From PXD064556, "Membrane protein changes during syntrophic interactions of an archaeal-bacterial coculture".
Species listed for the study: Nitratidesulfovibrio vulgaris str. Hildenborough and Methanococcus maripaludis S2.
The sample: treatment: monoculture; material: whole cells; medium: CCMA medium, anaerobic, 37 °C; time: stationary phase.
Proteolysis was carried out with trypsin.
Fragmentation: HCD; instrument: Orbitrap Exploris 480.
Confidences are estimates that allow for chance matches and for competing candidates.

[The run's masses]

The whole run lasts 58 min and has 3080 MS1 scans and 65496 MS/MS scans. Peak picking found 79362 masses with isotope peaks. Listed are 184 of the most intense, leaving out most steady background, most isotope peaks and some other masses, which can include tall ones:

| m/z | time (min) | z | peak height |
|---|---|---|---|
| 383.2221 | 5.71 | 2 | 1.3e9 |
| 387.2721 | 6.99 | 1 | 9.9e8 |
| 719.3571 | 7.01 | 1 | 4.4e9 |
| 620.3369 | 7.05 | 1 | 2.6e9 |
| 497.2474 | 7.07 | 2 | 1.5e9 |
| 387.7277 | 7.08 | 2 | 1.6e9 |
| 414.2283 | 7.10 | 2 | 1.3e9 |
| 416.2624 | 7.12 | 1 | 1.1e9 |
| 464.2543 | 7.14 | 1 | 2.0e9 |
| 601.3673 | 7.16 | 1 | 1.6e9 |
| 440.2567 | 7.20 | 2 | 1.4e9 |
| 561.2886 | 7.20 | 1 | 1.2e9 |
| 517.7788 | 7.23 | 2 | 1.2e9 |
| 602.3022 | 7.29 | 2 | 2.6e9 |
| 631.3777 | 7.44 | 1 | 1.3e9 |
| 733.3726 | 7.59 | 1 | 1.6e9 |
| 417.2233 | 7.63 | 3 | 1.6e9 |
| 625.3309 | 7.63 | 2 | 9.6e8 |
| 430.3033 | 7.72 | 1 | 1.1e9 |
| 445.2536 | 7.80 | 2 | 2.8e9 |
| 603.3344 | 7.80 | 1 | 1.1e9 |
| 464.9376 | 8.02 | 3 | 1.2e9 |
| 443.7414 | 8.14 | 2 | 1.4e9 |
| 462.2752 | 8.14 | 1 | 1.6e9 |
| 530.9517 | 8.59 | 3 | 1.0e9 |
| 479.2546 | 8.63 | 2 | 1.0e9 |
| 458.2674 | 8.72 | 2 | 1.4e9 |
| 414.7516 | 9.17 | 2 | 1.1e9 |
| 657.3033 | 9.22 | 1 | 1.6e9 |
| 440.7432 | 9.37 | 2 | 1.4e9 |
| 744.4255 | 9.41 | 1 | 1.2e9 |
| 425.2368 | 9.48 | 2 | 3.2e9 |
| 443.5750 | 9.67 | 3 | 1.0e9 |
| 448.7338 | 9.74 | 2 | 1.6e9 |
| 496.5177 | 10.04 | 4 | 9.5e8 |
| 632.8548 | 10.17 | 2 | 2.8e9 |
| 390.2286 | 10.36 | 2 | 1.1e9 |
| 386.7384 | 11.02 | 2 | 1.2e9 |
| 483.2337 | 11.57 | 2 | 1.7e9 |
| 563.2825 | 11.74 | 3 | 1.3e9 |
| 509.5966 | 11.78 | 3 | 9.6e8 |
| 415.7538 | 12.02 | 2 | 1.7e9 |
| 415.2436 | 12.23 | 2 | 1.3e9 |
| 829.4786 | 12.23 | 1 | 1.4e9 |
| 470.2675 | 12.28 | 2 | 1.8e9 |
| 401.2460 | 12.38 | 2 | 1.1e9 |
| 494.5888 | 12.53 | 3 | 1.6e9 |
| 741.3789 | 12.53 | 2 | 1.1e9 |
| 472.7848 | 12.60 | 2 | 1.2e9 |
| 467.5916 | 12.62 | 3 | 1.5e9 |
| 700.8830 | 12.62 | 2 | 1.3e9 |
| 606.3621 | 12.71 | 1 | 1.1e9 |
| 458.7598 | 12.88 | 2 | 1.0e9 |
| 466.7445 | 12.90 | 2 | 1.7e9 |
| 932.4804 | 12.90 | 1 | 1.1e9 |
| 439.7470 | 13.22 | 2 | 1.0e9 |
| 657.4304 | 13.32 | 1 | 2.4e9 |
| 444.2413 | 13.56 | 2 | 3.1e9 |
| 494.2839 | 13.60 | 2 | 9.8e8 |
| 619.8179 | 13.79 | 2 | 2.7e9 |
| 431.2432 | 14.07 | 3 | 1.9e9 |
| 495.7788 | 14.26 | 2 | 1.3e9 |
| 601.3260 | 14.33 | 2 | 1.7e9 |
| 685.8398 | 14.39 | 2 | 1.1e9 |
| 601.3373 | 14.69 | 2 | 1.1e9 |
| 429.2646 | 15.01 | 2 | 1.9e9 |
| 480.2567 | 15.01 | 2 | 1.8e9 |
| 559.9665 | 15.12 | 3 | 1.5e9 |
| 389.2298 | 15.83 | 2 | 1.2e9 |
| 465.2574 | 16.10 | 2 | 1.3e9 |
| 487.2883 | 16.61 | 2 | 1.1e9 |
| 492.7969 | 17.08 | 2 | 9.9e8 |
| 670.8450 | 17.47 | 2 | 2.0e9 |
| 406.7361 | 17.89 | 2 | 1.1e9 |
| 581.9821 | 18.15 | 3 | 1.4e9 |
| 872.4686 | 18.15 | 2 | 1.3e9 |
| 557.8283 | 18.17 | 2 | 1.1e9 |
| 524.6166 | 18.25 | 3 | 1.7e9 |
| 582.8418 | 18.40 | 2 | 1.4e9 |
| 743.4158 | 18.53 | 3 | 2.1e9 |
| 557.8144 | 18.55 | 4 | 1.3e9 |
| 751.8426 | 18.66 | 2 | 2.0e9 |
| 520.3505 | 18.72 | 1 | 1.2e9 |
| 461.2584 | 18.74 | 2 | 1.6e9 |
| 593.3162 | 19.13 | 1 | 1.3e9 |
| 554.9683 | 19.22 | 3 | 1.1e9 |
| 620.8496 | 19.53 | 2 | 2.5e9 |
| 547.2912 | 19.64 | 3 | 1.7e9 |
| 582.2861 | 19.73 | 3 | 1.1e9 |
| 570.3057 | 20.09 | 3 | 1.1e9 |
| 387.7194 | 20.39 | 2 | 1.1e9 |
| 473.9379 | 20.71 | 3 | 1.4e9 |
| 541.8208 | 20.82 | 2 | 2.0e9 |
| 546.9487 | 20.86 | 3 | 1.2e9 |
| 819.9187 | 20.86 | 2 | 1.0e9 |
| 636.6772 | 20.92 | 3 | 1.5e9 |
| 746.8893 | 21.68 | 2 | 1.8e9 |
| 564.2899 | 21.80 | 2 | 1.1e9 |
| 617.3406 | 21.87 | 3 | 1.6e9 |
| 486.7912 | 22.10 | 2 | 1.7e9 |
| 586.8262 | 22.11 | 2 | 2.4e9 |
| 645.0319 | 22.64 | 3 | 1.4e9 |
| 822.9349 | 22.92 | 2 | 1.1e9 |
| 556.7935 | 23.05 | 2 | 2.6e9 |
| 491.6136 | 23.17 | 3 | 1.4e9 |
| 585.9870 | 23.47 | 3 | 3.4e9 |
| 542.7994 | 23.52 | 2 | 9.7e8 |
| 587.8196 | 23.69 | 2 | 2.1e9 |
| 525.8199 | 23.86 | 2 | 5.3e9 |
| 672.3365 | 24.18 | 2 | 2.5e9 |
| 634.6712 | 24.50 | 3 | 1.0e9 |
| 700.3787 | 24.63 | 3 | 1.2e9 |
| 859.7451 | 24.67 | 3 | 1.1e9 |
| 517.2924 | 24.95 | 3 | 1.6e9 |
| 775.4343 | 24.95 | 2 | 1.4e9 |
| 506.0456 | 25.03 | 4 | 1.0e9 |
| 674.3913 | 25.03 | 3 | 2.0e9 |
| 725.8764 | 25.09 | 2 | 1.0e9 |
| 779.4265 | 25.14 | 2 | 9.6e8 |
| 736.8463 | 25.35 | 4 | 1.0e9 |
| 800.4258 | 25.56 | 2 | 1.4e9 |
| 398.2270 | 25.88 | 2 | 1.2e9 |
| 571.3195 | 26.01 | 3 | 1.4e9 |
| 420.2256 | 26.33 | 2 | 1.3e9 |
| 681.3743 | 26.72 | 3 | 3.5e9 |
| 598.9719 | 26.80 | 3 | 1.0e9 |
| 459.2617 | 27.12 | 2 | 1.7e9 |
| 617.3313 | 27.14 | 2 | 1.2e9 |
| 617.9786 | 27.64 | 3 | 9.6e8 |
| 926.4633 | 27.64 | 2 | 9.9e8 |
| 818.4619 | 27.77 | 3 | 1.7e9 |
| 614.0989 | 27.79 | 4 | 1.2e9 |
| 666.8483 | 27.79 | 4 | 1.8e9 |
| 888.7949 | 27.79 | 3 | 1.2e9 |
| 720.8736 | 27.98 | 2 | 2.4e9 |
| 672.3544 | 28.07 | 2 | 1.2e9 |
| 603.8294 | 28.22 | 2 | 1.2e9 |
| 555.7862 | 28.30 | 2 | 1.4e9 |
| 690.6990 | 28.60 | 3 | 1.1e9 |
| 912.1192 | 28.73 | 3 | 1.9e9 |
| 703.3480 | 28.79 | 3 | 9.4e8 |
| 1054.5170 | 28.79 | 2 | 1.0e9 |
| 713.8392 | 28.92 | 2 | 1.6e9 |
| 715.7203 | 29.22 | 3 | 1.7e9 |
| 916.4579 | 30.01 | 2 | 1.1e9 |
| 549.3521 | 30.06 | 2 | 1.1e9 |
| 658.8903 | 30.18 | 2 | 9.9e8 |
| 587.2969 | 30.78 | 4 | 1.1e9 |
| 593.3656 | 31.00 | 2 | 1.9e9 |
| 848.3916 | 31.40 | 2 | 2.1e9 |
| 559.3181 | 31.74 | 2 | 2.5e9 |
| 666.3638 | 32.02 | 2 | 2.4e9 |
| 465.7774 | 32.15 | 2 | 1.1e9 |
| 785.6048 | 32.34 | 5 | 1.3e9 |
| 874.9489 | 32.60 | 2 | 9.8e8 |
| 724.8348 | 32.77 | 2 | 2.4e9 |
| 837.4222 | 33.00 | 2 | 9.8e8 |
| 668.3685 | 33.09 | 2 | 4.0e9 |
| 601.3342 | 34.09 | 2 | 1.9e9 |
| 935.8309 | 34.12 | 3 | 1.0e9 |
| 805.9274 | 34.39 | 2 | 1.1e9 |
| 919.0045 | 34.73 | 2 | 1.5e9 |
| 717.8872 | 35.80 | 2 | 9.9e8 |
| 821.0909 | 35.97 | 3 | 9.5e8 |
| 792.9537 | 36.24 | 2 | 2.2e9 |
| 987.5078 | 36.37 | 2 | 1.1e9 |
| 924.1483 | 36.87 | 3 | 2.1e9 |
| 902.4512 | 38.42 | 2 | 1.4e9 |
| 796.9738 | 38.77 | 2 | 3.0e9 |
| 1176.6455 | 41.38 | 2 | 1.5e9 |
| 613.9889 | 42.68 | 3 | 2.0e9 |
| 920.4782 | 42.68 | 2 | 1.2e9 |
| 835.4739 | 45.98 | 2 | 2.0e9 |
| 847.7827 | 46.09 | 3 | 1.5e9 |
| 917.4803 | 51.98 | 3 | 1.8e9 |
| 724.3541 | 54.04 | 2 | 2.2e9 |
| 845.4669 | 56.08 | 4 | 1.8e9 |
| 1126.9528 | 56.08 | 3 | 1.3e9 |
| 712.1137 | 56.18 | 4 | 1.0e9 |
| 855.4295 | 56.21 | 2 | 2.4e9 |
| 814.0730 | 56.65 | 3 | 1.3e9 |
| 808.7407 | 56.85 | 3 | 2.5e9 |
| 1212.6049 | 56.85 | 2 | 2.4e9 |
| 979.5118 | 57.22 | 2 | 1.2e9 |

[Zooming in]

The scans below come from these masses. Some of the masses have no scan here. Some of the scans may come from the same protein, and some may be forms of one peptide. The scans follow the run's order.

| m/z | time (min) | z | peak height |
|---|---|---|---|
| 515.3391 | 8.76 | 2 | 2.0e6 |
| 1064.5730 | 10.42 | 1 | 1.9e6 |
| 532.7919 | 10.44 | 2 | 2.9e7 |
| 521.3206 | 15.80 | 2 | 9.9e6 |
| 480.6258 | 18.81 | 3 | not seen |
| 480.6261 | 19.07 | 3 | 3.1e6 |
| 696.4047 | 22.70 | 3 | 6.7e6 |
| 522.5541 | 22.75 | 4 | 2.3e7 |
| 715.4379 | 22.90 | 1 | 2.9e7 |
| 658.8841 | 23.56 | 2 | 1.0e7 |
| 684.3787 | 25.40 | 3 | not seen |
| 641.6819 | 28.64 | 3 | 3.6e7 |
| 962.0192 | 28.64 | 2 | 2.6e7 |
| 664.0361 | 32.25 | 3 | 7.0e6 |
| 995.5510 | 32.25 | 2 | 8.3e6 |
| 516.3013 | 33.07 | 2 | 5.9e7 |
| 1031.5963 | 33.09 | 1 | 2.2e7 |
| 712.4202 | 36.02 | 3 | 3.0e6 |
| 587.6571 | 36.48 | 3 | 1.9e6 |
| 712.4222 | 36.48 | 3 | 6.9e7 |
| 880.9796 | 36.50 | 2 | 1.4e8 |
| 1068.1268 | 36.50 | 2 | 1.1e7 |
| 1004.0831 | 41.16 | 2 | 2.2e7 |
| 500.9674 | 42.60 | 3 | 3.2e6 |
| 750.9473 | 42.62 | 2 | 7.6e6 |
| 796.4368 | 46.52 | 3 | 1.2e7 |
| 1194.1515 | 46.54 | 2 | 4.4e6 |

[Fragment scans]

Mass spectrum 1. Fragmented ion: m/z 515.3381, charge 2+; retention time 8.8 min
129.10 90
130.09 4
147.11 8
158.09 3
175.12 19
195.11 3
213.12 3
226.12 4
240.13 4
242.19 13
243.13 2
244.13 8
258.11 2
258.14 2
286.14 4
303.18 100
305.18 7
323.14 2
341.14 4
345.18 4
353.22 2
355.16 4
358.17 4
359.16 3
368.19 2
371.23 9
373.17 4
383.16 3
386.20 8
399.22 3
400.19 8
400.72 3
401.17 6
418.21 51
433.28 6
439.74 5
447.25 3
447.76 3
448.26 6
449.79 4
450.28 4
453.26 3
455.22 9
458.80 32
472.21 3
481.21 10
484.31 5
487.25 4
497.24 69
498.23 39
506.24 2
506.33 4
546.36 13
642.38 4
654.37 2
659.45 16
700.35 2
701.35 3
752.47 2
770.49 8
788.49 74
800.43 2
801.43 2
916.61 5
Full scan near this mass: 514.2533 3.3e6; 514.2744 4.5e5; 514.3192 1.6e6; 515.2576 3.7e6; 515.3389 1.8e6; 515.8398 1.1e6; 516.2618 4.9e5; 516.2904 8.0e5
Fragment assignments: 147.11 = y1 +K, 305.18 = y3 +GT, 433.28 = y4 +K, 546.36 = y5 +L, 659.45 = y6 +I, 788.49 = y7 +E, 458.80 = y8 2+ +K, 242.19 = b2 +LK, 371.23 = b3 +E, 484.31 = b4 +I, 129.10 = y1-H2O, 130.09 = y1-NH3, 449.79 = y8-H2O 2+, 450.28 = y8-NH3 2+, 353.22 = b3-H2O, 506.33 = precursor-H2O 2+
Interpretation: LKEILKGTK, very high

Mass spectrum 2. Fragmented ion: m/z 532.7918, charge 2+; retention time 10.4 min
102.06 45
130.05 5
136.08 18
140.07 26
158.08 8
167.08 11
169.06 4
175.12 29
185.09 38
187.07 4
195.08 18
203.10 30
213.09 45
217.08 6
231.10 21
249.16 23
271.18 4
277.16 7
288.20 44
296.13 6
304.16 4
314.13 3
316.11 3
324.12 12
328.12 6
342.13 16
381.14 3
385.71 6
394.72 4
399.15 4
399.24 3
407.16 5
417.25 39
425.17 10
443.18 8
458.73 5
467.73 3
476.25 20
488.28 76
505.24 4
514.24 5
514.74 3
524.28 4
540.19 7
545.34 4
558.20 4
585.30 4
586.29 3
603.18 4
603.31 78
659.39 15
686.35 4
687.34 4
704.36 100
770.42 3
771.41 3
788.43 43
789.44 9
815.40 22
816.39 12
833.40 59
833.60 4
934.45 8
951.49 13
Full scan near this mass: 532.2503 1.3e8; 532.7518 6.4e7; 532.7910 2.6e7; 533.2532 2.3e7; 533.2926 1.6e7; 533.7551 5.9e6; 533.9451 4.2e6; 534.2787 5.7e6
Fragment assignments: 175.12 = y1 +R, 304.16 = y2 +E, 417.25 = y3 +I, 545.34 = y4 +K, 659.39 = y5 +N, 788.43 = y6 +E, 394.72 = y6 2+, 951.49 = y7 +Y, 476.25 = y7 2+, 277.16 = b2 +LY, 399.24 = y3-H2O, 770.42 = y6-H2O, 771.41 = y6-NH3, 385.71 = y6-H2O 2+, 467.73 = y7-NH3 2+, 249.16 = a2, 524.28 = precursor-NH3 2+, 407.16 = internal YEN, 102.06 = E immonium, 136.08 = Y immonium
Interpretation: LYENKIER, very high
Another precursor seems to contribute: ETETDAEIR, charge 2, m/z 532.25; its peaks: 231.10 = b2, 288.20 = y2, 488.28 = y4, 603.31 = y5, 704.36 = y6, 833.40 = y7, 934.45 = y8

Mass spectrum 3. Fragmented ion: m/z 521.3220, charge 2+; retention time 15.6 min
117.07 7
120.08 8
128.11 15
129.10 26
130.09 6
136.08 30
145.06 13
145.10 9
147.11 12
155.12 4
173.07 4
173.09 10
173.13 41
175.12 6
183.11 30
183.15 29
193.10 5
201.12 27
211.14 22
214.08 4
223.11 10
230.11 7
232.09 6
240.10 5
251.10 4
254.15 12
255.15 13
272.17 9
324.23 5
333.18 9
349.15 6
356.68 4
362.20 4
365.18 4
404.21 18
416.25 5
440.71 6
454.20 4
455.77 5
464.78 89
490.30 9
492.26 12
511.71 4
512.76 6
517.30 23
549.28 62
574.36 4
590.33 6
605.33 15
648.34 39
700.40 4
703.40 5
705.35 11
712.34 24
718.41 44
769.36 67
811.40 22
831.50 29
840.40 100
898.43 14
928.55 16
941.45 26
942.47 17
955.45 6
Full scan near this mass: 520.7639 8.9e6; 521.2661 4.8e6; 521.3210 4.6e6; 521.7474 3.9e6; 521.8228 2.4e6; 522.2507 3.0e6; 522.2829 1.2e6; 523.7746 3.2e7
Fragment assignments: 147.11 = y1 +K, 362.20 = y3 +NT, 490.30 = y4 +K, 605.33 = y5 +D, 718.41 = y6 +L, 831.50 = y7 +I, 416.25 = y7 2+, 928.55 = y8 +P, 464.78 = y8 2+, 211.14 = b2 +LP, 324.23 = b3 +I, 129.10 = y1-H2O, 130.09 = y1-NH3, 700.40 = y6-H2O, 455.77 = y8-H2O 2+, 183.15 = a2
Interpretation: LPILDKNTK, very high
Another precursor seems to contribute: SGSYMIAGEK, charge 2, m/z 521.75; its peaks: 145.06 = b2, 232.09 = b3, 333.18 = y3, 404.21 = y4, 517.30 = y5, 648.34 = y6, 811.40 = y7, 898.43 = y8, 955.45 = y9

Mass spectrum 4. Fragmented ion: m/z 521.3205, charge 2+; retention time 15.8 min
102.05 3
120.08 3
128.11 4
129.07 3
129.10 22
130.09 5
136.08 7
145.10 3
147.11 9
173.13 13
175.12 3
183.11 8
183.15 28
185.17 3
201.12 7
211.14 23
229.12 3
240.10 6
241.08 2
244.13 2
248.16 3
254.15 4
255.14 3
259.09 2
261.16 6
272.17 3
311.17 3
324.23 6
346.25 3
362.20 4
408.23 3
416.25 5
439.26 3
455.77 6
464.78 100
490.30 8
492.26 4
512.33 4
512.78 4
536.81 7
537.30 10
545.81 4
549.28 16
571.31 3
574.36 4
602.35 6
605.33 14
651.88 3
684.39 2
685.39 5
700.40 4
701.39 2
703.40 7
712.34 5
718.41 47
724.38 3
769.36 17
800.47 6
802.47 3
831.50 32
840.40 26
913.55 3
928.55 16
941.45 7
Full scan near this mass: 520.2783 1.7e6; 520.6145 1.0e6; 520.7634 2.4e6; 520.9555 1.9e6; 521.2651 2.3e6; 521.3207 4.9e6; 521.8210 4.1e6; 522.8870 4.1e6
The same precursor as scan 3 and at about the same time. Shared peaks include that scan's y3, y4, y5, y6, y7, y7 2+, y8 and y8 2+.
Fragment assignments: 147.11 = y1 +K, 248.16 = y2 +T, 362.20 = y3 +N, 490.30 = y4 +K, 605.33 = y5 +D, 718.41 = y6 +L, 831.50 = y7 +I, 416.25 = y7 2+, 928.55 = y8 +P, 464.78 = y8 2+, 211.14 = b2 +LP, 324.23 = b3 +I, 129.10 = y1-H2O, 130.09 = y1-NH3, 700.40 = y6-H2O, 455.77 = y8-H2O 2+, 439.26 = b8-H2O 2+, 183.15 = a2, 201.12 = internal LD-CO, 229.12 = internal LD, 244.13 = internal DK
Interpretation: LPILDKNTK, very high

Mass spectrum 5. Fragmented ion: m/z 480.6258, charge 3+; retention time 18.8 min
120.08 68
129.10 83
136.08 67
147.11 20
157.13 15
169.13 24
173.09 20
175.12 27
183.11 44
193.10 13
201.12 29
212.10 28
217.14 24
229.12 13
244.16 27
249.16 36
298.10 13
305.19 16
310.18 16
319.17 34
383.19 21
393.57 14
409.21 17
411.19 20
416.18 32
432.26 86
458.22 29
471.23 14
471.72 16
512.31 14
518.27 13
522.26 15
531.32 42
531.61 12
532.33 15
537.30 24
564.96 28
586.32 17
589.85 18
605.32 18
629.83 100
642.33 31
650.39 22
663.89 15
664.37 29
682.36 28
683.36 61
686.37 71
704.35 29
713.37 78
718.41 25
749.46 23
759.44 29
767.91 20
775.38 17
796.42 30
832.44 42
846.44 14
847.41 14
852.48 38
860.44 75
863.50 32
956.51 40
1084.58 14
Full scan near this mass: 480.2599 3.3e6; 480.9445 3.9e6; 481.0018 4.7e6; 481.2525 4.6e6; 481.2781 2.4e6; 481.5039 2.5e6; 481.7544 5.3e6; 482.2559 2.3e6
Compared with scan 3, this peptide measures about 398.23 Da heavier. The peaks in common include that scan's y1, y5 and y6. Shifted by that mass, divided by the ion's charge: that scan's y8 2+ to 663.89 (y11 2+ here).
Fragment assignments: 147.11 = y1 +K, 605.32 = y5, 718.41 = y6 +L, 663.89 = y11 2+, 512.31 = b4, 305.19 = b5 2+ +P, 129.10 = y1-H2O, 173.09 = y3-NH3 2+, 531.32 = b9-NH3 2+
Interpretation: IERLPILDKNTK, high

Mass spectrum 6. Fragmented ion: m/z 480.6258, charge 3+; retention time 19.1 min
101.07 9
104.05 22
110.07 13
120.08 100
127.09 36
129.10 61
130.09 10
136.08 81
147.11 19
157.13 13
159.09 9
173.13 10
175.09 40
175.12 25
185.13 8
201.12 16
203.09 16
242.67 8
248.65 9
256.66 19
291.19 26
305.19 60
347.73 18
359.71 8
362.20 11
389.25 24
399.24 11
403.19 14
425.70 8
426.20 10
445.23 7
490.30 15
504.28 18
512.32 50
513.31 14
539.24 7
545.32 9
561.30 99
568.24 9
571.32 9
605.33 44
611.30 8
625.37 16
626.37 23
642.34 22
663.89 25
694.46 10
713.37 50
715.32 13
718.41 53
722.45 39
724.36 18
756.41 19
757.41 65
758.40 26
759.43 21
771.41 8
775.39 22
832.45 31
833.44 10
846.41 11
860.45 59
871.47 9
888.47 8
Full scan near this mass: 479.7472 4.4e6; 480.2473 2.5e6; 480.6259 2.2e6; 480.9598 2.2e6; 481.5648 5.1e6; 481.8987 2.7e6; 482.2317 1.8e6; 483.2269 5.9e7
Same precursor as scan 5 and at about the same time. Shared peaks include scan 5's b4, b5 2+, y1, y5, y6 and y11 2+.
Fragment assignments: 147.11 = y1 +K, 362.20 = y3 +NT, 490.30 = y4 +K, 605.33 = y5 +D, 718.41 = y6 +L, 359.71 = y6 2+, 663.89 = y11 2+, 399.24 = b3 +IER, 512.32 = b4 +L, 256.66 = b4 2+, 305.19 = b5 2+ +P, 722.45 = b6 +I, 129.10 = y1-H2O, 130.09 = y1-NH3
Interpretation: IERLPILDKNTK, very high

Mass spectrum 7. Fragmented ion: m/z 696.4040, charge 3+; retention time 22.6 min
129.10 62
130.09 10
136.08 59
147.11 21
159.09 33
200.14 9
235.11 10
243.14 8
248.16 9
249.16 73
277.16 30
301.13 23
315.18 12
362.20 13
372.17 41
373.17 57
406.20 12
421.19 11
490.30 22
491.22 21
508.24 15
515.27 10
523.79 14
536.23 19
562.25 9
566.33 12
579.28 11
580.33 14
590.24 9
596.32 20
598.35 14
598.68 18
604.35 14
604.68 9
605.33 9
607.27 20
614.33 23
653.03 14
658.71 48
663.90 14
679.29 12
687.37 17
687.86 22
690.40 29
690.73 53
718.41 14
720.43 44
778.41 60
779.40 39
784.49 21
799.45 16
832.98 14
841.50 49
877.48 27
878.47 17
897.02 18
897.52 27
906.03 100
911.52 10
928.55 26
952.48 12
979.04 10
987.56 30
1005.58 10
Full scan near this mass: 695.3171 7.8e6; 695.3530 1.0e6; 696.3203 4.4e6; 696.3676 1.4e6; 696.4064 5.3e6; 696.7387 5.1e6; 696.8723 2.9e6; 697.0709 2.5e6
Relative to scan 5, this peptide measures about 647.33 Da heavier. Recurring here: that scan's y1, y5, y6 and y11 2+.
Fragment assignments: 147.11 = y1 +K, 248.16 = y2 +T, 362.20 = y3 +N, 490.30 = y4 +K, 605.33 = y5 +D, 718.41 = y6 +L, 928.55 = y8 +PI, 663.90 = y11 2+ +ERL, 720.43 = y12 2+ +I, 784.49 = y13 2+ +K, 841.50 = y14 2+ +N, 906.03 = y15 2+ +E, 604.35 = y15 3+, 987.56 = y16 2+ +Y, 658.71 = y16 3+, 277.16 = b2 +LY, 406.20 = b3 +E, 523.79 = b8 2+, 580.33 = b9 2+ +L, 799.45 = b13 2+, 129.10 = y1-H2O, 130.09 = y1-NH3, 911.52 = y8-NH3, 897.02 = y15-H2O 2+, 897.52 = y15-NH3 2+, 979.04 = y16-NH3 2+, 515.27 = b8-NH3 2+, 249.16 = a2, 690.40 = precursor-H2O 3+, 690.73 = precursor-NH3 3+, 136.08 = Y immonium
Interpretation: LYENKIERLPILDKNTK, very high
Another precursor seems to contribute: EAWKVPANSYVK, charge 2, m/z 696.37; its peaks: 614.33 = b5, 778.41 = y7, 877.48 = y8, 1005.58 = y9

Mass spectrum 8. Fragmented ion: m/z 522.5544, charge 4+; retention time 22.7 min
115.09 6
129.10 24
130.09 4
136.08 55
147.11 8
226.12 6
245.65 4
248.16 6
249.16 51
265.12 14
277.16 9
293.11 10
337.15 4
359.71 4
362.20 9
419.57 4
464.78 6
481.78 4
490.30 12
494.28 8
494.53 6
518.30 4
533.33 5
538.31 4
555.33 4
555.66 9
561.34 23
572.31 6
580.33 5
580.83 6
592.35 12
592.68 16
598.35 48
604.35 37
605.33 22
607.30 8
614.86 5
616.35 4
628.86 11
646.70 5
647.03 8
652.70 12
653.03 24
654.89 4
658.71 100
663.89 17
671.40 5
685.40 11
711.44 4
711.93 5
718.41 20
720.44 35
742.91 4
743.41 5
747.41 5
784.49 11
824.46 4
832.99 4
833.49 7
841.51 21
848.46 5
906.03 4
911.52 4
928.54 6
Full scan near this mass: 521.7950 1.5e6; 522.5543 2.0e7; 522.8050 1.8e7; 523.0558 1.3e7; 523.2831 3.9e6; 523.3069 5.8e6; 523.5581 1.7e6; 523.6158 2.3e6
The same neutral mass as scan 7, in a different charge state and at about the same time. Shared peaks include that scan's y8, y11 2+, y12 2+, y13 2+, y14 2+, y15 2+, y15 3+ and y16 3+.
Fragment assignments: 147.11 = y1 +K, 248.16 = y2 +T, 362.20 = y3 +N, 490.30 = y4 +K, 245.65 = y4 2+, 605.33 = y5 +D, 718.41 = y6 +L, 359.71 = y6 2+, 928.54 = y8 +PI, 464.78 = y8 2+, 663.89 = y11 2+ +ERL, 720.44 = y12 2+ +I, 784.49 = y13 2+ +K, 841.51 = y14 2+ +N, 561.34 = y14 3+, 906.03 = y15 2+ +E, 604.35 = y15 3+, 658.71 = y16 3+ +Y, 494.28 = y16 4+, 277.16 = b2 +LY, 580.33 = b9 2+, 628.86 = b10 2+ +P, 419.57 = b10 3+, 685.40 = b11 2+ +I, 129.10 = y1-H2O, 130.09 = y1-NH3, 911.52 = y8-NH3, 654.89 = y11-H2O 2+, 711.44 = y12-H2O 2+, 711.93 = y12-NH3 2+, 832.99 = y14-NH3 2+, 743.41 = b6-H2O, 249.16 = a2, 265.12 = internal YE-CO, 293.11 = internal YE, 136.08 = Y immonium, 494.53 = y16 4+ isotope, 580.83 = b9 2+ isotope, 833.49 = y14-NH3 2+ isotope
Interpretation: LYENKIERLPILDKNTK, very high

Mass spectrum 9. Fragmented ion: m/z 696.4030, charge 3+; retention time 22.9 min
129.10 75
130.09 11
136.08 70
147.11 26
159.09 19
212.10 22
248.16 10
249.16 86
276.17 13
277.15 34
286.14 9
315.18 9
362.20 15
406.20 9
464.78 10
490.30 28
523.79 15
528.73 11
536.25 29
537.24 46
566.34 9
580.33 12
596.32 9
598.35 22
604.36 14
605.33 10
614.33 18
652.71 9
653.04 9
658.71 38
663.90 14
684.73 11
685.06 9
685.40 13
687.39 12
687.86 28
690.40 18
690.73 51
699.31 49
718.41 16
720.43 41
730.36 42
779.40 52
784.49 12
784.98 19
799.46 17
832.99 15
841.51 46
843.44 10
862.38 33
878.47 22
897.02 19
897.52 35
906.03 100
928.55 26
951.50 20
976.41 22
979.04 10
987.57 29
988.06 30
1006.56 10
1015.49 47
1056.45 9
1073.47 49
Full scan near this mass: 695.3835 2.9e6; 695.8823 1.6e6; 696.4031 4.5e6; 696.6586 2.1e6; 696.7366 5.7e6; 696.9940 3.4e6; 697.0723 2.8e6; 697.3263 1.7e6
The same neutral mass as scan 8, at another charge and at about the same time. Shared peaks include scan 8's y8 2+, y11 2+, y12 2+, y13 2+, y14 2+, y15 2+, y15 3+ and y16 3+.
Fragment assignments: 147.11 = y1 +K, 248.16 = y2 +T, 362.20 = y3 +N, 490.30 = y4 +K, 605.33 = y5 +D, 718.41 = y6 +L, 928.55 = y8 +PI, 464.78 = y8 2+, 663.90 = y11 2+ +ERL, 720.43 = y12 2+ +I, 784.49 = y13 2+ +K, 841.51 = y14 2+ +N, 906.03 = y15 2+ +E, 604.36 = y15 3+, 658.71 = y16 3+ +Y, 277.15 = b2 +LY, 406.20 = b3 +E, 523.79 = b8 2+, 580.33 = b9 2+ +L, 685.40 = b11 2+ +PI, 799.46 = b13 2+ +LD, 129.10 = y1-H2O, 130.09 = y1-NH3, 832.99 = y14-NH3 2+, 897.02 = y15-H2O 2+, 897.52 = y15-NH3 2+, 979.04 = y16-NH3 2+, 249.16 = a2, 690.40 = precursor-H2O 3+, 690.73 = precursor-NH3 3+, 136.08 = Y immonium, 784.98 = y13 2+ isotope
Interpretation: LYENKIERLPILDKNTK, very high

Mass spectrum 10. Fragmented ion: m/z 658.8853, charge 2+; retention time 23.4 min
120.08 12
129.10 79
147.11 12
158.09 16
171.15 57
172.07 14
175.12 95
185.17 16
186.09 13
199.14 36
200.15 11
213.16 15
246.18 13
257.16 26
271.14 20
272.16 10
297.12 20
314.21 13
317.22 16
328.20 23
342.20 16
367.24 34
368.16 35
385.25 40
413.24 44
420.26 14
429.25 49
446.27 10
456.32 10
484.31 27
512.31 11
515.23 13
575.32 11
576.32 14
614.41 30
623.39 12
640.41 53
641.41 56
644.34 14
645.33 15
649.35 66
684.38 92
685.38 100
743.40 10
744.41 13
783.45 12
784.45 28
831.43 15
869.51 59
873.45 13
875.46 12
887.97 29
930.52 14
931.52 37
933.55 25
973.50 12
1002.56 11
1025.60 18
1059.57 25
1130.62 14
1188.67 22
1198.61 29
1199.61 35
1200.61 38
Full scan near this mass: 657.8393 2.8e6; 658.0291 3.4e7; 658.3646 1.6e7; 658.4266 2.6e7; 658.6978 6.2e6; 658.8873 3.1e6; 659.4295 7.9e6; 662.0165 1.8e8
Fragment assignments: 147.11 = y1 +K, 317.22 = y3 +GI, 869.51 = y9, 1025.60 = y11 +GV, 1188.67 = y12 +Y, 129.10 = y1-H2O
Interpretation: KYGVPVIADGGIK, high

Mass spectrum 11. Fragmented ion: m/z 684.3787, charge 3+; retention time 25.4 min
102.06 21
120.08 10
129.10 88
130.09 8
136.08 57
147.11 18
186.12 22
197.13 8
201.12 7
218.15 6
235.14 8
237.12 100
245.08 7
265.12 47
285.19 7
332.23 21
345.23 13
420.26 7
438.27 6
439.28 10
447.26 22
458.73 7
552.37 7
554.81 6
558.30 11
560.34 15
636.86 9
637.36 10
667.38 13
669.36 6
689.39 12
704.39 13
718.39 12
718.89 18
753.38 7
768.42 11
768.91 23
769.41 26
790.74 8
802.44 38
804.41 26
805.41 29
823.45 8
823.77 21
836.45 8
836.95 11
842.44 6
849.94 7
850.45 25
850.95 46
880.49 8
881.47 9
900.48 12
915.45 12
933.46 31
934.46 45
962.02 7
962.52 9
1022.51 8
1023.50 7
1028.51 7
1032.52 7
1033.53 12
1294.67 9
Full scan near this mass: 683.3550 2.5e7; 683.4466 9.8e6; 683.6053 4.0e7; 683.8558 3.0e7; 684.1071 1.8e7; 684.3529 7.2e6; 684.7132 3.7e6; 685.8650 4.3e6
Fragment assignments: 147.11 = y1 +K, 218.15 = y2 +A, 753.38 = y7, 881.47 = y8 +K, 554.81 = y11 2+ +GGI, 1294.67 = y13 +AD, 704.39 = y14 2+ +I, 802.44 = y16 2+ +PV, 880.49 = y18 2+ +GV, 962.02 = y19 2+ +Y, 129.10 = y1-H2O, 130.09 = y1-NH3, 201.12 = y2-NH3, 136.08 = Y immonium, 962.52 = y19 2+ isotope
Interpretation: KYGVPVIADGGIKYSGDIAK, very high
Another precursor seems to contribute: TYVGKKPEKLEFDYVEDEIDGKK, charge 4, m/z 683.36; its peaks: 265.12 = b2, 332.23 = y3, 447.26 = y4, 560.34 = y5, 689.39 = y6, 804.41 = y7, 933.46 = y8, 1032.52 = y9

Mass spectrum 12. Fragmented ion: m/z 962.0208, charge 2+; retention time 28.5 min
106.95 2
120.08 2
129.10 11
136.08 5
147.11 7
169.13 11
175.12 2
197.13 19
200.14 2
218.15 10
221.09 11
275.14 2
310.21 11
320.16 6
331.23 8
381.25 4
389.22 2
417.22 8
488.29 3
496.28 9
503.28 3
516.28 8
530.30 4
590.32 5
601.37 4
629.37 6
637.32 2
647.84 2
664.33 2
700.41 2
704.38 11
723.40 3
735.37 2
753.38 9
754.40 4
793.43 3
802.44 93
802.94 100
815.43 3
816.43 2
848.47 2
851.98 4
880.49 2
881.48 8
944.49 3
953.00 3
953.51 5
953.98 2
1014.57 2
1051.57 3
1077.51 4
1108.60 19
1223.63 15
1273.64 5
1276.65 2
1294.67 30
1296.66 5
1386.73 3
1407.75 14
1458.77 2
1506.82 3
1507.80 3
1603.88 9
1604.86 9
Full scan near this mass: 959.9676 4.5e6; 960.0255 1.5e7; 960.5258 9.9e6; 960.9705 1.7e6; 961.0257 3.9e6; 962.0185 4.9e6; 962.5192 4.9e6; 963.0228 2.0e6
Relative to scan 11, this peptide measures about 128.09 Da lighter. Shared peaks include that scan's y1, y2, y7, y8, y13, y14 2+, y16 2+ and y18 2+.
Fragment assignments: 147.11 = y1 +K, 218.15 = y2 +A, 331.23 = y3 +I, 503.28 = y5 +GD, 590.32 = y6 +S, 753.38 = y7 +Y, 881.48 = y8 +K, 1051.57 = y10 +GI, 1108.60 = y11 +G, 1223.63 = y12 +D, 1294.67 = y13 +A, 647.84 = y13 2+, 1407.75 = y14 +I, 704.38 = y14 2+, 1506.82 = y15 +V, 1603.88 = y16 +P, 802.44 = y16 2+, 851.98 = y17 2+ +V, 880.49 = y18 2+ +G, 221.09 = b2 +YG, 320.16 = b3 +V, 417.22 = b4 +P, 516.28 = b5 +V, 629.37 = b6 +I, 700.41 = b7 +A, 815.43 = b8 +D, 129.10 = y1-H2O, 200.14 = y2-H2O, 735.37 = y7-H2O, 1276.65 = y13-H2O, 389.22 = a4, 488.29 = a5, 601.37 = a6, 953.51 = precursor-NH3 2+, 169.13 = internal VP-CO, 197.13 = internal VP, 310.21 = internal PVI, 381.25 = internal PVIA, 496.28 = internal PVIAD, 136.08 = Y immonium, 802.94 = y16 2+ isotope
Interpretation: YGVPVIADGGIKYSGDIAK, very high

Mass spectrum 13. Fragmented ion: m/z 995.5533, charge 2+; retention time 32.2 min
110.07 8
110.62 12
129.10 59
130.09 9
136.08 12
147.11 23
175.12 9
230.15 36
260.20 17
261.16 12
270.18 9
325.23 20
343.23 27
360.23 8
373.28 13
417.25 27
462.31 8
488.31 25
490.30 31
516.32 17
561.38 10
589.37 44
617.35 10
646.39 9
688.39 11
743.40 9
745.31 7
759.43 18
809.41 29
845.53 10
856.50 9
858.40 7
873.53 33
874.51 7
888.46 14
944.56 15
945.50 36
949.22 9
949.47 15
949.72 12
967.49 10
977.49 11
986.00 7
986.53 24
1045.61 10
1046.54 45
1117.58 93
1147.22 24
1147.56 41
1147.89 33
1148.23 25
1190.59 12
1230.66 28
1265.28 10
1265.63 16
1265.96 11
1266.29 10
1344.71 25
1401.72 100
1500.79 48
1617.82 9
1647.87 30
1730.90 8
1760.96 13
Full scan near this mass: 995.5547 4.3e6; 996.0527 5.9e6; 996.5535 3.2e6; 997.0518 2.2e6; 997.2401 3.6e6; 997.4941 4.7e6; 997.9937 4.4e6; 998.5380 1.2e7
Fragment assignments: 147.11 = y1 +K, 260.20 = y2 +I, 373.28 = y3 +L, 488.31 = y4 +D, 617.35 = y5 +E, 688.39 = y6 +A, 759.43 = y7 +A, 888.46 = y8 +E, 945.50 = y9 +G, 1046.54 = y10 +T, 1117.58 = y11 +A, 1230.66 = y12 +I, 1344.71 = y13 +N, 1401.72 = y14 +G, 1500.79 = y15 +V, 1647.87 = y16 +F, 1760.96 = y17 +L, 230.15 = b2 +TK, 343.23 = b3 +L, 490.30 = b4 +F, 589.37 = b5 +V, 646.39 = b6 +G, 873.53 = b8 +NI, 944.56 = b9 +A, 1045.61 = b10 +T, 1617.82 = b16, 809.41 = b16 2+, 1730.90 = b17 +L, 129.10 = y1-H2O, 130.09 = y1-NH3, 325.23 = b3-H2O, 743.40 = b7-NH3, 856.50 = b8-NH3, 462.31 = a4, 561.38 = a5, 845.53 = a8, 986.53 = precursor-H2O 2+, 261.16 = internal LF, 360.23 = internal LFV, 417.25 = internal LFVG
Interpretation: TKLFVGNIATGEAAEDLIK, very high

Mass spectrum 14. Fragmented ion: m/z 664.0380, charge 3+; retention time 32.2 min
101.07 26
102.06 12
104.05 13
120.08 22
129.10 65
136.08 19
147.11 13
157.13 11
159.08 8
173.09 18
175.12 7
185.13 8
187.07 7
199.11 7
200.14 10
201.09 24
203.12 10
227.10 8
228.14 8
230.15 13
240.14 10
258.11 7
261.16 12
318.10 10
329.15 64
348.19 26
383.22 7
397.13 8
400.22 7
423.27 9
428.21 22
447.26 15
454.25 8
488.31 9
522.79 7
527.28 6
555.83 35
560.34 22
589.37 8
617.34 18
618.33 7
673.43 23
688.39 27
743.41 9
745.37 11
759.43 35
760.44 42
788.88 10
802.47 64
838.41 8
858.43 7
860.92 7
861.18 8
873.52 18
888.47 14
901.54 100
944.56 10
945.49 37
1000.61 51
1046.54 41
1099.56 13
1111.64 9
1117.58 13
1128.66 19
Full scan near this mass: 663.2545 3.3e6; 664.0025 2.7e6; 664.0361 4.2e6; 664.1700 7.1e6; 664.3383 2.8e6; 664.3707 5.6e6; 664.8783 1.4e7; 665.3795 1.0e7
Same neutral mass as scan 13, at another charge and at about the same time. Shared peaks include that scan's y1, y4, y6, y7, y8, y9, y10 and y11.
Fragment assignments: 147.11 = y1 +K, 488.31 = y4 +DLI, 688.39 = y6 +AE, 759.43 = y7 +A, 888.47 = y8 +E, 945.49 = y9 +G, 1046.54 = y10 +T, 1117.58 = y11 +A, 230.15 = b2 +TK, 589.37 = b5 +LFV, 760.44 = b7 +GN, 873.52 = b8 +I, 944.56 = b9 +A, 129.10 = y1-H2O, 1099.56 = y11-H2O, 743.41 = b7-NH3, 258.11 = internal GEA, 400.22 = internal NIAT, 102.06 = E immonium, 120.08 = F immonium
Interpretation: TKLFVGNIATGEAAEDLIK, very high
Another precursor seems to contribute: AEQVVEILVSGGK, charge 2, m/z 664.87; its peaks: 201.09 = b2, 261.16 = y3, 329.15 = b3, 348.19 = y4, 428.21 = b4, 447.26 = y5, 560.34 = y6, 673.43 = y7, 802.47 = y8, 901.54 = y9, 1000.61 = y10, 1128.66 = y11

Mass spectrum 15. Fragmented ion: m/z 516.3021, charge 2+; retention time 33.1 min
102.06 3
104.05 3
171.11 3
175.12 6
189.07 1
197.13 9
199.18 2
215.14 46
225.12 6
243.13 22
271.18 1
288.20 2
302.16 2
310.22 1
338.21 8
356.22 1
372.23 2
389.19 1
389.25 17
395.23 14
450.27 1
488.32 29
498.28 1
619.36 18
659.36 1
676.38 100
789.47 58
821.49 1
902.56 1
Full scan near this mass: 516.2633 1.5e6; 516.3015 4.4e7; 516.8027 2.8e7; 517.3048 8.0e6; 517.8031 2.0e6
Fragment assignments: 175.12 = y1 +R, 288.20 = y2 +L, 389.25 = y3 +T, 488.32 = y4 +V, 619.36 = y5 +M, 676.38 = y6 +G, 789.47 = y7 +L, 902.56 = y8 +L, 243.13 = b2 +EL, 356.22 = b3 +L, 271.18 = y2-NH3, 372.23 = y3-NH3, 659.36 = y6-NH3, 225.12 = b2-H2O, 338.21 = b3-H2O, 102.06 = a1, 215.14 = a2, 171.11 = internal LG, 189.07 = internal GM, 302.16 = internal LGM, 389.19 = internal GMVT, 104.05 = M immonium
Interpretation: ELLGMVTLR, very high

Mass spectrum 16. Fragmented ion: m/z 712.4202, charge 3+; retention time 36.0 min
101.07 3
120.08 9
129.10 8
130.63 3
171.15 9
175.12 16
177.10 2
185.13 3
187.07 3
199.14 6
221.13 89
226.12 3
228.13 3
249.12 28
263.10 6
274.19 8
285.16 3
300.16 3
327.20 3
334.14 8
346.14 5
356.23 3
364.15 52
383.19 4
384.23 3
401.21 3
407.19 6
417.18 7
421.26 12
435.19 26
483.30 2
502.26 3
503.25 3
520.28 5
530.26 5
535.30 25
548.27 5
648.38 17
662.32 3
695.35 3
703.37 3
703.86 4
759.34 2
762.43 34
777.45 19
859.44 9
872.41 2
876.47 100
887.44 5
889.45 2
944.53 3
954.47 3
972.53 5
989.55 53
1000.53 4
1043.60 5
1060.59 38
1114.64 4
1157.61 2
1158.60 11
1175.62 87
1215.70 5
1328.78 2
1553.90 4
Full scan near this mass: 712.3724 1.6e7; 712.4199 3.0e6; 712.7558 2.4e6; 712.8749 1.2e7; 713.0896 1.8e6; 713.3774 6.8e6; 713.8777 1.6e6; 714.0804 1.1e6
Fragment assignments: 944.53 = y9, 1043.60 = y10 +V, 1114.64 = y11 +A, 1215.70 = y12 +T, 1328.78 = y13 +L, 1553.90 = y15 +PQ, 777.45 = y15 2+, 199.14 = b2 +VV, 327.20 = b4 +AG, 483.30 = b6 +VG, 129.10 = y1-H2O, 171.15 = a2, 101.07 = Q immonium
Interpretation: VVAGVGVPQLTAVAEVAEVAKK, high

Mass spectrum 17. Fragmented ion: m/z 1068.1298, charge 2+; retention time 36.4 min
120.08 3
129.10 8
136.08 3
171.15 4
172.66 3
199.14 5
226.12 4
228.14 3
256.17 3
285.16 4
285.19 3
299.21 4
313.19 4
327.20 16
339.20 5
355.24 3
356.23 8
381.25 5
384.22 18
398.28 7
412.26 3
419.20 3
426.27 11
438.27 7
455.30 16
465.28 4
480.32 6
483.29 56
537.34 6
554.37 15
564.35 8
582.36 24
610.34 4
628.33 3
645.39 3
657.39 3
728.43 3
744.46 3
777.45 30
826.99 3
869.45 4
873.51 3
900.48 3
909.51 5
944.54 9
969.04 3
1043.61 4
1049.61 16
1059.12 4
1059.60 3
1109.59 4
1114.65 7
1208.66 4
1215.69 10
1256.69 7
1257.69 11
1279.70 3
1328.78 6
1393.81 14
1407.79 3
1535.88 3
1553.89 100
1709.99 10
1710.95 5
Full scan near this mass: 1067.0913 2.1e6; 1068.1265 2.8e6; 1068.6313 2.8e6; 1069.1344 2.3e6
Same neutral mass as scan 16, in a different charge state and at about the same time. The peaks in common include that scan's b6, y9, y10, y11, y12, y13, y15 and y15 2+.
Fragment assignments: 645.39 = y6, 744.46 = y7 +V, 873.51 = y8 +E, 944.54 = y9 +A, 1043.61 = y10 +V, 1114.65 = y11 +A, 1215.69 = y12 +T, 1328.78 = y13 +L, 1553.89 = y15 +PQ, 777.45 = y15 2+, 826.99 = y16 2+ +V, 1709.99 = y17 +G, 199.14 = b2 +VV, 327.20 = b4 +AG, 426.27 = b5 +V, 483.29 = b6 +G, 582.36 = b7 +V, 129.10 = y1-H2O, 1535.88 = y15-H2O, 465.28 = b6-H2O, 564.35 = b7-H2O, 171.15 = a2, 299.21 = a4, 398.28 = a5, 455.30 = a6, 554.37 = a7, 1059.12 = precursor-H2O 2+, 226.12 = internal PQ, 228.14 = internal VAG, 256.17 = internal VGV, 285.16 = internal AGVG, 313.19 = internal GVGV, 339.20 = internal PQL, 438.27 = internal VPQL
Interpretation: VVAGVGVPQLTAVAEVAEVAKK, very high

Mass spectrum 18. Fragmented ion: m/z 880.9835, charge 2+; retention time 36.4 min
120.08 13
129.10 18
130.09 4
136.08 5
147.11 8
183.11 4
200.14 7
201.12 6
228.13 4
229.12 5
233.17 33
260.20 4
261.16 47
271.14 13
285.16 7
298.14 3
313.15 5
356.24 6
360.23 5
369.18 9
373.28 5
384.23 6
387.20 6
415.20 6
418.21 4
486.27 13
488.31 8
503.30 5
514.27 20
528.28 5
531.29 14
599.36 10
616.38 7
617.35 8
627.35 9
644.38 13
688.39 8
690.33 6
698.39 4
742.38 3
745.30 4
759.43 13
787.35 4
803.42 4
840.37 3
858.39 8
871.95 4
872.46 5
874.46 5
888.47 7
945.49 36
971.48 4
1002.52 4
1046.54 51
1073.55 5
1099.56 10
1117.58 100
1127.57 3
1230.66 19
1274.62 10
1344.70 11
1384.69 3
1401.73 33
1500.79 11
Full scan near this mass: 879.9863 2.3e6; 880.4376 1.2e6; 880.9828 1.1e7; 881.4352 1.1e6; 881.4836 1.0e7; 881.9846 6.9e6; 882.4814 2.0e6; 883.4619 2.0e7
Compared with scan 13, this peptide measures about 229.14 Da lighter. The peaks in common include that scan's y8, y9, y10, y11, y12, y13, y14 and y15. Shifted by that mass: that scan's b4 to 261.16 (b2 here), b5 to 360.23 (b3 here), b8 to 644.38 (b6 here).
Fragment assignments: 147.11 = y1 +K, 260.20 = y2 +I, 373.28 = y3 +L, 488.31 = y4 +D, 617.35 = y5 +E, 688.39 = y6 +A, 759.43 = y7 +A, 888.47 = y8 +E, 945.49 = y9 +G, 1046.54 = y10 +T, 1117.58 = y11 +A, 1230.66 = y12 +I, 1344.70 = y13 +N, 1401.73 = y14 +G, 1500.79 = y15 +V, 261.16 = b2 +LF, 360.23 = b3 +V, 531.29 = b5 +GN, 644.38 = b6 +I, 129.10 = y1-H2O, 130.09 = y1-NH3, 1099.56 = y11-H2O, 1384.69 = y14-NH3, 742.38 = y15-NH3 2+, 514.27 = b5-NH3, 627.35 = b6-NH3, 698.39 = b7-NH3, 1127.57 = b12-NH3, 233.17 = a2, 503.30 = a5, 616.38 = a6, 872.46 = precursor-NH3 2+, 200.14 = internal NI-CO, 201.12 = internal DL-CO, 228.13 = internal NI, 229.12 = internal DL, 271.14 = internal VGN, 285.16 = internal GNI, 384.23 = internal VGNI, 120.08 = F immonium
Interpretation: LFVGNIATGEAAEDLIK, very high

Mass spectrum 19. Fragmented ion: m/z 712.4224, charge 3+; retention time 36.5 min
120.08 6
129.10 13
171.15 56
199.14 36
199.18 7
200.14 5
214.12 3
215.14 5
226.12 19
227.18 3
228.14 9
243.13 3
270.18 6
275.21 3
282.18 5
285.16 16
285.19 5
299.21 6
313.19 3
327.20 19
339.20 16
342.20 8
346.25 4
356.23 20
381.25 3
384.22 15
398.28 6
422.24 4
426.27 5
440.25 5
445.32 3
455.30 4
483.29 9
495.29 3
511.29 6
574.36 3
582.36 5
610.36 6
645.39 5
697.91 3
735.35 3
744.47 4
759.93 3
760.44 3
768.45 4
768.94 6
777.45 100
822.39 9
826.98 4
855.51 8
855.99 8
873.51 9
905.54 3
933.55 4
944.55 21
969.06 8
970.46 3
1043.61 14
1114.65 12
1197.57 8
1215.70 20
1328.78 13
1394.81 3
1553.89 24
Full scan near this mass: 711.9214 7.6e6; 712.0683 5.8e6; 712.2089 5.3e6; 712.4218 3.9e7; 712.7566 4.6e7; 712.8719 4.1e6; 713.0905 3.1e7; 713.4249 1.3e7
Same neutral mass as scan 17, at another charge and at about the same time. Shared peaks include that scan's y9, y10, y11, y12, y13, y15, y15 2+ and y16 2+.
Fragment assignments: 275.21 = y2 +KK, 346.25 = y3 +A, 445.32 = y4 +V, 574.36 = y5 +E, 645.39 = y6 +A, 744.47 = y7 +V, 873.51 = y8 +E, 944.55 = y9 +A, 1043.61 = y10 +V, 1114.65 = y11 +A, 1215.70 = y12 +T, 1328.78 = y13 +L, 1553.89 = y15 +PQ, 777.45 = y15 2+, 826.98 = y16 2+ +V, 933.55 = y19 2+ +GVG, 969.06 = y20 2+ +A, 199.14 = b2 +VV, 270.18 = b3 +A, 327.20 = b4 +G, 426.27 = b5 +V, 483.29 = b6 +G, 582.36 = b7 +V, 129.10 = y1-H2O, 768.45 = y15-H2O 2+, 768.94 = y15-NH3 2+, 171.15 = a2, 299.21 = a4, 398.28 = a5, 455.30 = a6, 214.12 = internal GVG, 215.14 = internal LT, 226.12 = internal PQ, 228.14 = internal VAG, 285.16 = internal AGVG, 313.19 = internal GVGV, 339.20 = internal PQL, 440.25 = internal PQLT, 511.29 = internal PQLTA, 610.36 = internal PQLTAV
Interpretation: VVAGVGVPQLTAVAEVAEVAKK, very high
Another precursor seems to contribute: LLDLFSSVSEGEK, charge 2, m/z 712.37; its peaks: 227.18 = b2, 342.20 = b3, 735.35 = y7, 822.39 = y8, 1197.57 = y11

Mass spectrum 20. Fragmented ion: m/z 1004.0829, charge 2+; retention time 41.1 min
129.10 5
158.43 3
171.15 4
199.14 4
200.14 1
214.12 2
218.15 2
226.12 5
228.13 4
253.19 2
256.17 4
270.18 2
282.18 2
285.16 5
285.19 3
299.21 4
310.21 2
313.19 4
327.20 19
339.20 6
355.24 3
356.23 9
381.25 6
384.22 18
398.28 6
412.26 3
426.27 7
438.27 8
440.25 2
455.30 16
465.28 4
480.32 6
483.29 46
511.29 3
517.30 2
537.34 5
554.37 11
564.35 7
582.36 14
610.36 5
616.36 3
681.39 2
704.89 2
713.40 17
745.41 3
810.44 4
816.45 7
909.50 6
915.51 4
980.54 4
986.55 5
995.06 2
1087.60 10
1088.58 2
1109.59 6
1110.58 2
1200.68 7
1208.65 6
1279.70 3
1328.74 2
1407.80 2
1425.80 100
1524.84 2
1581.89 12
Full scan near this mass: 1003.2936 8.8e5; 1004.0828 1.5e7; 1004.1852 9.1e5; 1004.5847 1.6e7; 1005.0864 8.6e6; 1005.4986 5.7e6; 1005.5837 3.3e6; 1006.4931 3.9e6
Against scan 16, the neutral mass is about 128.09 Da lighter. The peaks in common include that scan's b2, b4 and b6. Moved by the same mass: scan 16's y9 to 816.45 (y8 here), y10 to 915.51 (y9 here), y11 to 986.55 (y10 here), y12 to 1087.60 (y11 here), y13 to 1200.68 (y12 here).
Fragment assignments: 218.15 = y2 +AK, 517.30 = y5 +AEV, 616.36 = y6 +V, 745.41 = y7 +E, 816.45 = y8 +A, 915.51 = y9 +V, 986.55 = y10 +A, 1087.60 = y11 +T, 1200.68 = y12 +L, 1328.74 = y13 +Q, 1425.80 = y14 +P, 713.40 = y14 2+, 1581.89 = y16 +GV, 199.14 = b2 +VV, 270.18 = b3 +A, 327.20 = b4 +G, 426.27 = b5 +V, 483.29 = b6 +G, 582.36 = b7 +V, 129.10 = y1-H2O, 200.14 = y2-H2O, 299.21 = y3-H2O, 704.89 = y14-NH3 2+, 465.28 = b6-H2O, 564.35 = b7-H2O, 171.15 = a2, 398.28 = a5, 455.30 = a6, 554.37 = a7, 214.12 = internal GVG, 226.12 = internal PQ, 228.13 = internal VAG, 256.17 = internal VGV, 285.16 = internal AGVG, 313.19 = internal GVGV, 339.20 = internal PQL, 438.27 = internal VPQL, 440.25 = internal PQLT, 610.36 = internal PQLTAV
Interpretation: VVAGVGVPQLTAVAEVAEVAK, very high

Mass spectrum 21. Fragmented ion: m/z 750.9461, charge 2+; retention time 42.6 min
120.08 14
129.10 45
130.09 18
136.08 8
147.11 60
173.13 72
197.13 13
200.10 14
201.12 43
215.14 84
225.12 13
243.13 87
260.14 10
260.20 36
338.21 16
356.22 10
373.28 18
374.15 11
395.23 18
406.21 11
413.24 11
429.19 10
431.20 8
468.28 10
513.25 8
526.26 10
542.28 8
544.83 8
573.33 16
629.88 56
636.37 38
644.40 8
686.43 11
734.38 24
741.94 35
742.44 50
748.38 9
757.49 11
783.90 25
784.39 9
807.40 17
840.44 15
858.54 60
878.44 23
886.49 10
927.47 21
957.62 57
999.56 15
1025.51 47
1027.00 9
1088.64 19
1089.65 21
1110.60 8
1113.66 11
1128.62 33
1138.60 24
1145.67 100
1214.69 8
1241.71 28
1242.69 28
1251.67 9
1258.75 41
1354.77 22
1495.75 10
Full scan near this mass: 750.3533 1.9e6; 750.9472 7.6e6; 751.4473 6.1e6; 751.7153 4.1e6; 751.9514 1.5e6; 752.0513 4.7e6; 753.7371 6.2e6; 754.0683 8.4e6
Relative to scan 15, this peptide measures about 469.29 Da heavier. Recurring here: that scan's b2 and b3. Shifted by that mass: scan 15's y1 to 644.40 (y5 here), y2 to 757.49 (y6 here), y3 to 858.54 (y7 here), y4 to 957.62 (y8 here), y5 to 1088.64 (y9 here).
Fragment assignments: 147.11 = y1 +K, 260.20 = y2 +L, 373.28 = y3 +I, 644.40 = y5 +RD, 757.49 = y6 +L, 858.54 = y7 +T, 957.62 = y8 +V, 1088.64 = y9 +M, 544.83 = y9 2+, 1145.67 = y10 +G, 573.33 = y10 2+, 1258.75 = y11 +L, 629.88 = y11 2+, 686.43 = y12 2+ +L, 243.13 = b2 +EL, 356.22 = b3 +L, 413.24 = b4 +G, 1128.62 = b10, 1241.71 = b11 +I, 1354.77 = b12 +L, 129.10 = y1-H2O, 130.09 = y1-NH3, 225.12 = b2-H2O, 338.21 = b3-H2O, 395.23 = b4-H2O, 526.26 = b5-H2O, 1110.60 = b10-H2O, 215.14 = a2, 741.94 = precursor-H2O 2+, 742.44 = precursor-NH3 2+, 173.13 = internal VT-CO, 201.12 = internal VT, 1089.65 = y9 isotope
Interpretation: ELLGMVTLRDILK, very high

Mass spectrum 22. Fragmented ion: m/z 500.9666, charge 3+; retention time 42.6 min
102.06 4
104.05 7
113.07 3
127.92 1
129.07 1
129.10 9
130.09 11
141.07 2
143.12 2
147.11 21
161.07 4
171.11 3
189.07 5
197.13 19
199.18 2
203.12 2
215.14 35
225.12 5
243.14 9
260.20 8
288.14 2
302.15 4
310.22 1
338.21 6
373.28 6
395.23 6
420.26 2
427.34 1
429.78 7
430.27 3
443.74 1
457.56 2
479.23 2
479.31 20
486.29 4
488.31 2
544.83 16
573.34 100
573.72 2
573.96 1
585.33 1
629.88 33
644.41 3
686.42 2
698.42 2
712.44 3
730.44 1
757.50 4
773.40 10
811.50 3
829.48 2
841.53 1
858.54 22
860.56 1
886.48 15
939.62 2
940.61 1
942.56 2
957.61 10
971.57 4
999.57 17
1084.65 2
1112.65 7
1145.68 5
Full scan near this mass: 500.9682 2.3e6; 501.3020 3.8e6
Same neutral mass as scan 21, in a different charge state and at about the same time. Recurring here: scan 21's y6, y7, y8, y9 2+, y10, y10 2+, y11 2+ and y12 2+.
Fragment assignments: 147.11 = y1 +K, 260.20 = y2 +L, 373.28 = y3 +I, 488.31 = y4 +D, 644.41 = y5 +R, 757.50 = y6 +L, 858.54 = y7 +T, 429.78 = y7 2+, 957.61 = y8 +V, 479.31 = y8 2+, 544.83 = y9 2+ +M, 1145.68 = y10 +G, 573.34 = y10 2+, 629.88 = y11 2+ +L, 420.26 = y11 3+, 686.42 = y12 2+ +L, 243.14 = b2 +EL, 129.10 = y1-H2O, 130.09 = y1-NH3, 225.12 = b2-H2O, 338.21 = b3-H2O, 395.23 = b4-H2O, 102.06 = a1, 215.14 = a2, 143.12 = internal LG-CO, 161.07 = internal GM-CO, 171.11 = internal LG, 189.07 = internal GM, 288.14 = internal GMV, 302.15 = internal LGM, 104.05 = M immonium
Interpretation: ELLGMVTLRDILK, very high

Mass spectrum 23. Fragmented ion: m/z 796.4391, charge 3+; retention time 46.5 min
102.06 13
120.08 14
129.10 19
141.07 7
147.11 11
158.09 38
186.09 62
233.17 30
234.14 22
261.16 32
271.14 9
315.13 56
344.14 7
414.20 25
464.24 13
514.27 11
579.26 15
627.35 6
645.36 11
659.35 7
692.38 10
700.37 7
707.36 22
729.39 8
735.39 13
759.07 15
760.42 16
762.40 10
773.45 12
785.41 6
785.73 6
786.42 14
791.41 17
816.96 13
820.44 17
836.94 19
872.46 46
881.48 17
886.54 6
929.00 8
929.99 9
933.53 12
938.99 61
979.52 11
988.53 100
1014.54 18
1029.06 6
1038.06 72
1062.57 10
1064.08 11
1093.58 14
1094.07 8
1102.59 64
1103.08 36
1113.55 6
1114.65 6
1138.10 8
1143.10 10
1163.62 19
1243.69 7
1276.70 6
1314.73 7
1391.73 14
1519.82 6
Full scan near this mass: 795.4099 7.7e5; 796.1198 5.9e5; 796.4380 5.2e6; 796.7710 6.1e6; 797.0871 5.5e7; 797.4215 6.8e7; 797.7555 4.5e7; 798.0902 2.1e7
Relative to scan 18, the neutral mass is about 626.34 Da heavier. The peaks in common include scan 18's b2 and y1. Shifted by that mass: that scan's y2 to 886.54 (y9 here), y4 to 1114.65 (y11 here), y5 to 1243.69 (y12 here), y6 to 1314.73 (y13 here).
Fragment assignments: 147.11 = y1 +K, 645.36 = y7, 773.45 = y8 +K, 886.54 = y9 +I, 1114.65 = y11 +DL, 1243.69 = y12 +E, 1314.73 = y13 +A, 786.42 = y16 2+ +GEA, 836.94 = y17 2+ +T, 872.46 = y18 2+ +A, 929.00 = y19 2+ +I, 1014.54 = y21 2+ +GN, 1064.08 = y22 2+ +V, 261.16 = b2 +LF, 129.10 = y1-H2O, 514.27 = b5-NH3, 627.35 = b6-NH3, 233.17 = a2, 271.14 = internal VGN, 102.06 = E immonium, 120.08 = F immonium
Interpretation: LFVGNIATGEAAEDLIKAGADALK, very high
Another precursor seems to contribute: NAEVVDEIKDITELLKDTESK, charge 3, m/z 797.09; its peaks: 186.09 = b2, 234.14 = y2, 315.13 = b3, 414.20 = b4, 464.24 = y4, 579.26 = y5, 707.36 = y6, 820.44 = y7, 933.53 = y8, 1062.57 = y9, 1113.55 = b10, 1163.62 = y10, 1276.70 = y11, 1391.73 = y12, 1519.82 = y13

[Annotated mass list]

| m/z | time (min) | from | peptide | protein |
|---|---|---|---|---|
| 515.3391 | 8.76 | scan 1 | LKEILKGTK | Inosine-5'-monophosphate dehydrogenase (A0A2L1CAG7) |
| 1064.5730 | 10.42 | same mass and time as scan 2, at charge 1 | LYENKIER | Inosine-5'-monophosphate dehydrogenase (A0A2L1CAG7) |
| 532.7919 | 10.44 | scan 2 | LYENKIER | Inosine-5'-monophosphate dehydrogenase (A0A2L1CAG7) |
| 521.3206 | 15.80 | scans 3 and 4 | LPILDKNTK | Inosine-5'-monophosphate dehydrogenase (A0A2L1CAG7) |
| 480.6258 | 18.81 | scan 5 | IERLPILDKNTK | Inosine-5'-monophosphate dehydrogenase (A0A2L1CAG7) |
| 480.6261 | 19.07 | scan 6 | IERLPILDKNTK | Inosine-5'-monophosphate dehydrogenase (A0A2L1CAG7) |
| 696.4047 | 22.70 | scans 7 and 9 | LYENKIERLPILDKNTK | Inosine-5'-monophosphate dehydrogenase (A0A2L1CAG7) |
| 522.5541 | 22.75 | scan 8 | LYENKIERLPILDKNTK | Inosine-5'-monophosphate dehydrogenase (A0A2L1CAG7) |
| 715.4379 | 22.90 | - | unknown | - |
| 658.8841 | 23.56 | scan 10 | KYGVPVIADGGIK | Inosine-5'-monophosphate dehydrogenase (A0A2L1CAG7) |
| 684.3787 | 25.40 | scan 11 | KYGVPVIADGGIKYSGDIAK | Inosine-5'-monophosphate dehydrogenase (A0A2L1CAG7) |
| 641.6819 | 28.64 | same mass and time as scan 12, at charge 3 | YGVPVIADGGIKYSGDIAK | Inosine-5'-monophosphate dehydrogenase (A0A2L1CAG7) |
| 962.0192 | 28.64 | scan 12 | YGVPVIADGGIKYSGDIAK | Inosine-5'-monophosphate dehydrogenase (A0A2L1CAG7) |
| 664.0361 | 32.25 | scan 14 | TKLFVGNIATGEAAEDLIK | Inosine-5'-monophosphate dehydrogenase (A0A2L1CAG7) |
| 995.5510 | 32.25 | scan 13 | TKLFVGNIATGEAAEDLIK | Inosine-5'-monophosphate dehydrogenase (A0A2L1CAG7) |
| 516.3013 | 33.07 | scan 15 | ELLGMVTLR | Inosine-5'-monophosphate dehydrogenase (A0A2L1CAG7) |
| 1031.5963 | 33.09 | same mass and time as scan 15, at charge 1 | ELLGMVTLR | Inosine-5'-monophosphate dehydrogenase (A0A2L1CAG7) |
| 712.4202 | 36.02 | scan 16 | VVAGVGVPQLTAVAEVAEVAKK | Inosine-5'-monophosphate dehydrogenase (A0A2L1CAG7) |
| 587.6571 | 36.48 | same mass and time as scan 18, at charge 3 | LFVGNIATGEAAEDLIK | Inosine-5'-monophosphate dehydrogenase (A0A2L1CAG7) |
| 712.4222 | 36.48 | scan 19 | VVAGVGVPQLTAVAEVAEVAKK | Inosine-5'-monophosphate dehydrogenase (A0A2L1CAG7) |
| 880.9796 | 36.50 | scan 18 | LFVGNIATGEAAEDLIK | Inosine-5'-monophosphate dehydrogenase (A0A2L1CAG7) |
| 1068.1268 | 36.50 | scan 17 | VVAGVGVPQLTAVAEVAEVAKK | Inosine-5'-monophosphate dehydrogenase (A0A2L1CAG7) |
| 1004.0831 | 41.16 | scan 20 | VVAGVGVPQLTAVAEVAEVAK | Inosine-5'-monophosphate dehydrogenase (A0A2L1CAG7) |
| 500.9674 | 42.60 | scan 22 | ELLGMVTLRDILK | Inosine-5'-monophosphate dehydrogenase (A0A2L1CAG7) |
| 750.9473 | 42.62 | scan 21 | ELLGMVTLRDILK | Inosine-5'-monophosphate dehydrogenase (A0A2L1CAG7) |
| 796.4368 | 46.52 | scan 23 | LFVGNIATGEAAEDLIKAGADALK | Inosine-5'-monophosphate dehydrogenase (A0A2L1CAG7) |
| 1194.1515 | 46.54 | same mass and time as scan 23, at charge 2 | LFVGNIATGEAAEDLIKAGADALK | Inosine-5'-monophosphate dehydrogenase (A0A2L1CAG7) |

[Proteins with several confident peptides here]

- Scans 1, 2, 3, 4, 5, 6, 7, 8, 9, 10, 11, 12, 13, 14, 15, 16, 17, 18, 19, 20, 21, 22 and 23: 15 peptides of Inosine-5'-monophosphate dehydrogenase (guaB_3, A0A2L1CAG7). These scans cover residues 176-205, 264-298 and 311-351 of its 496 residues.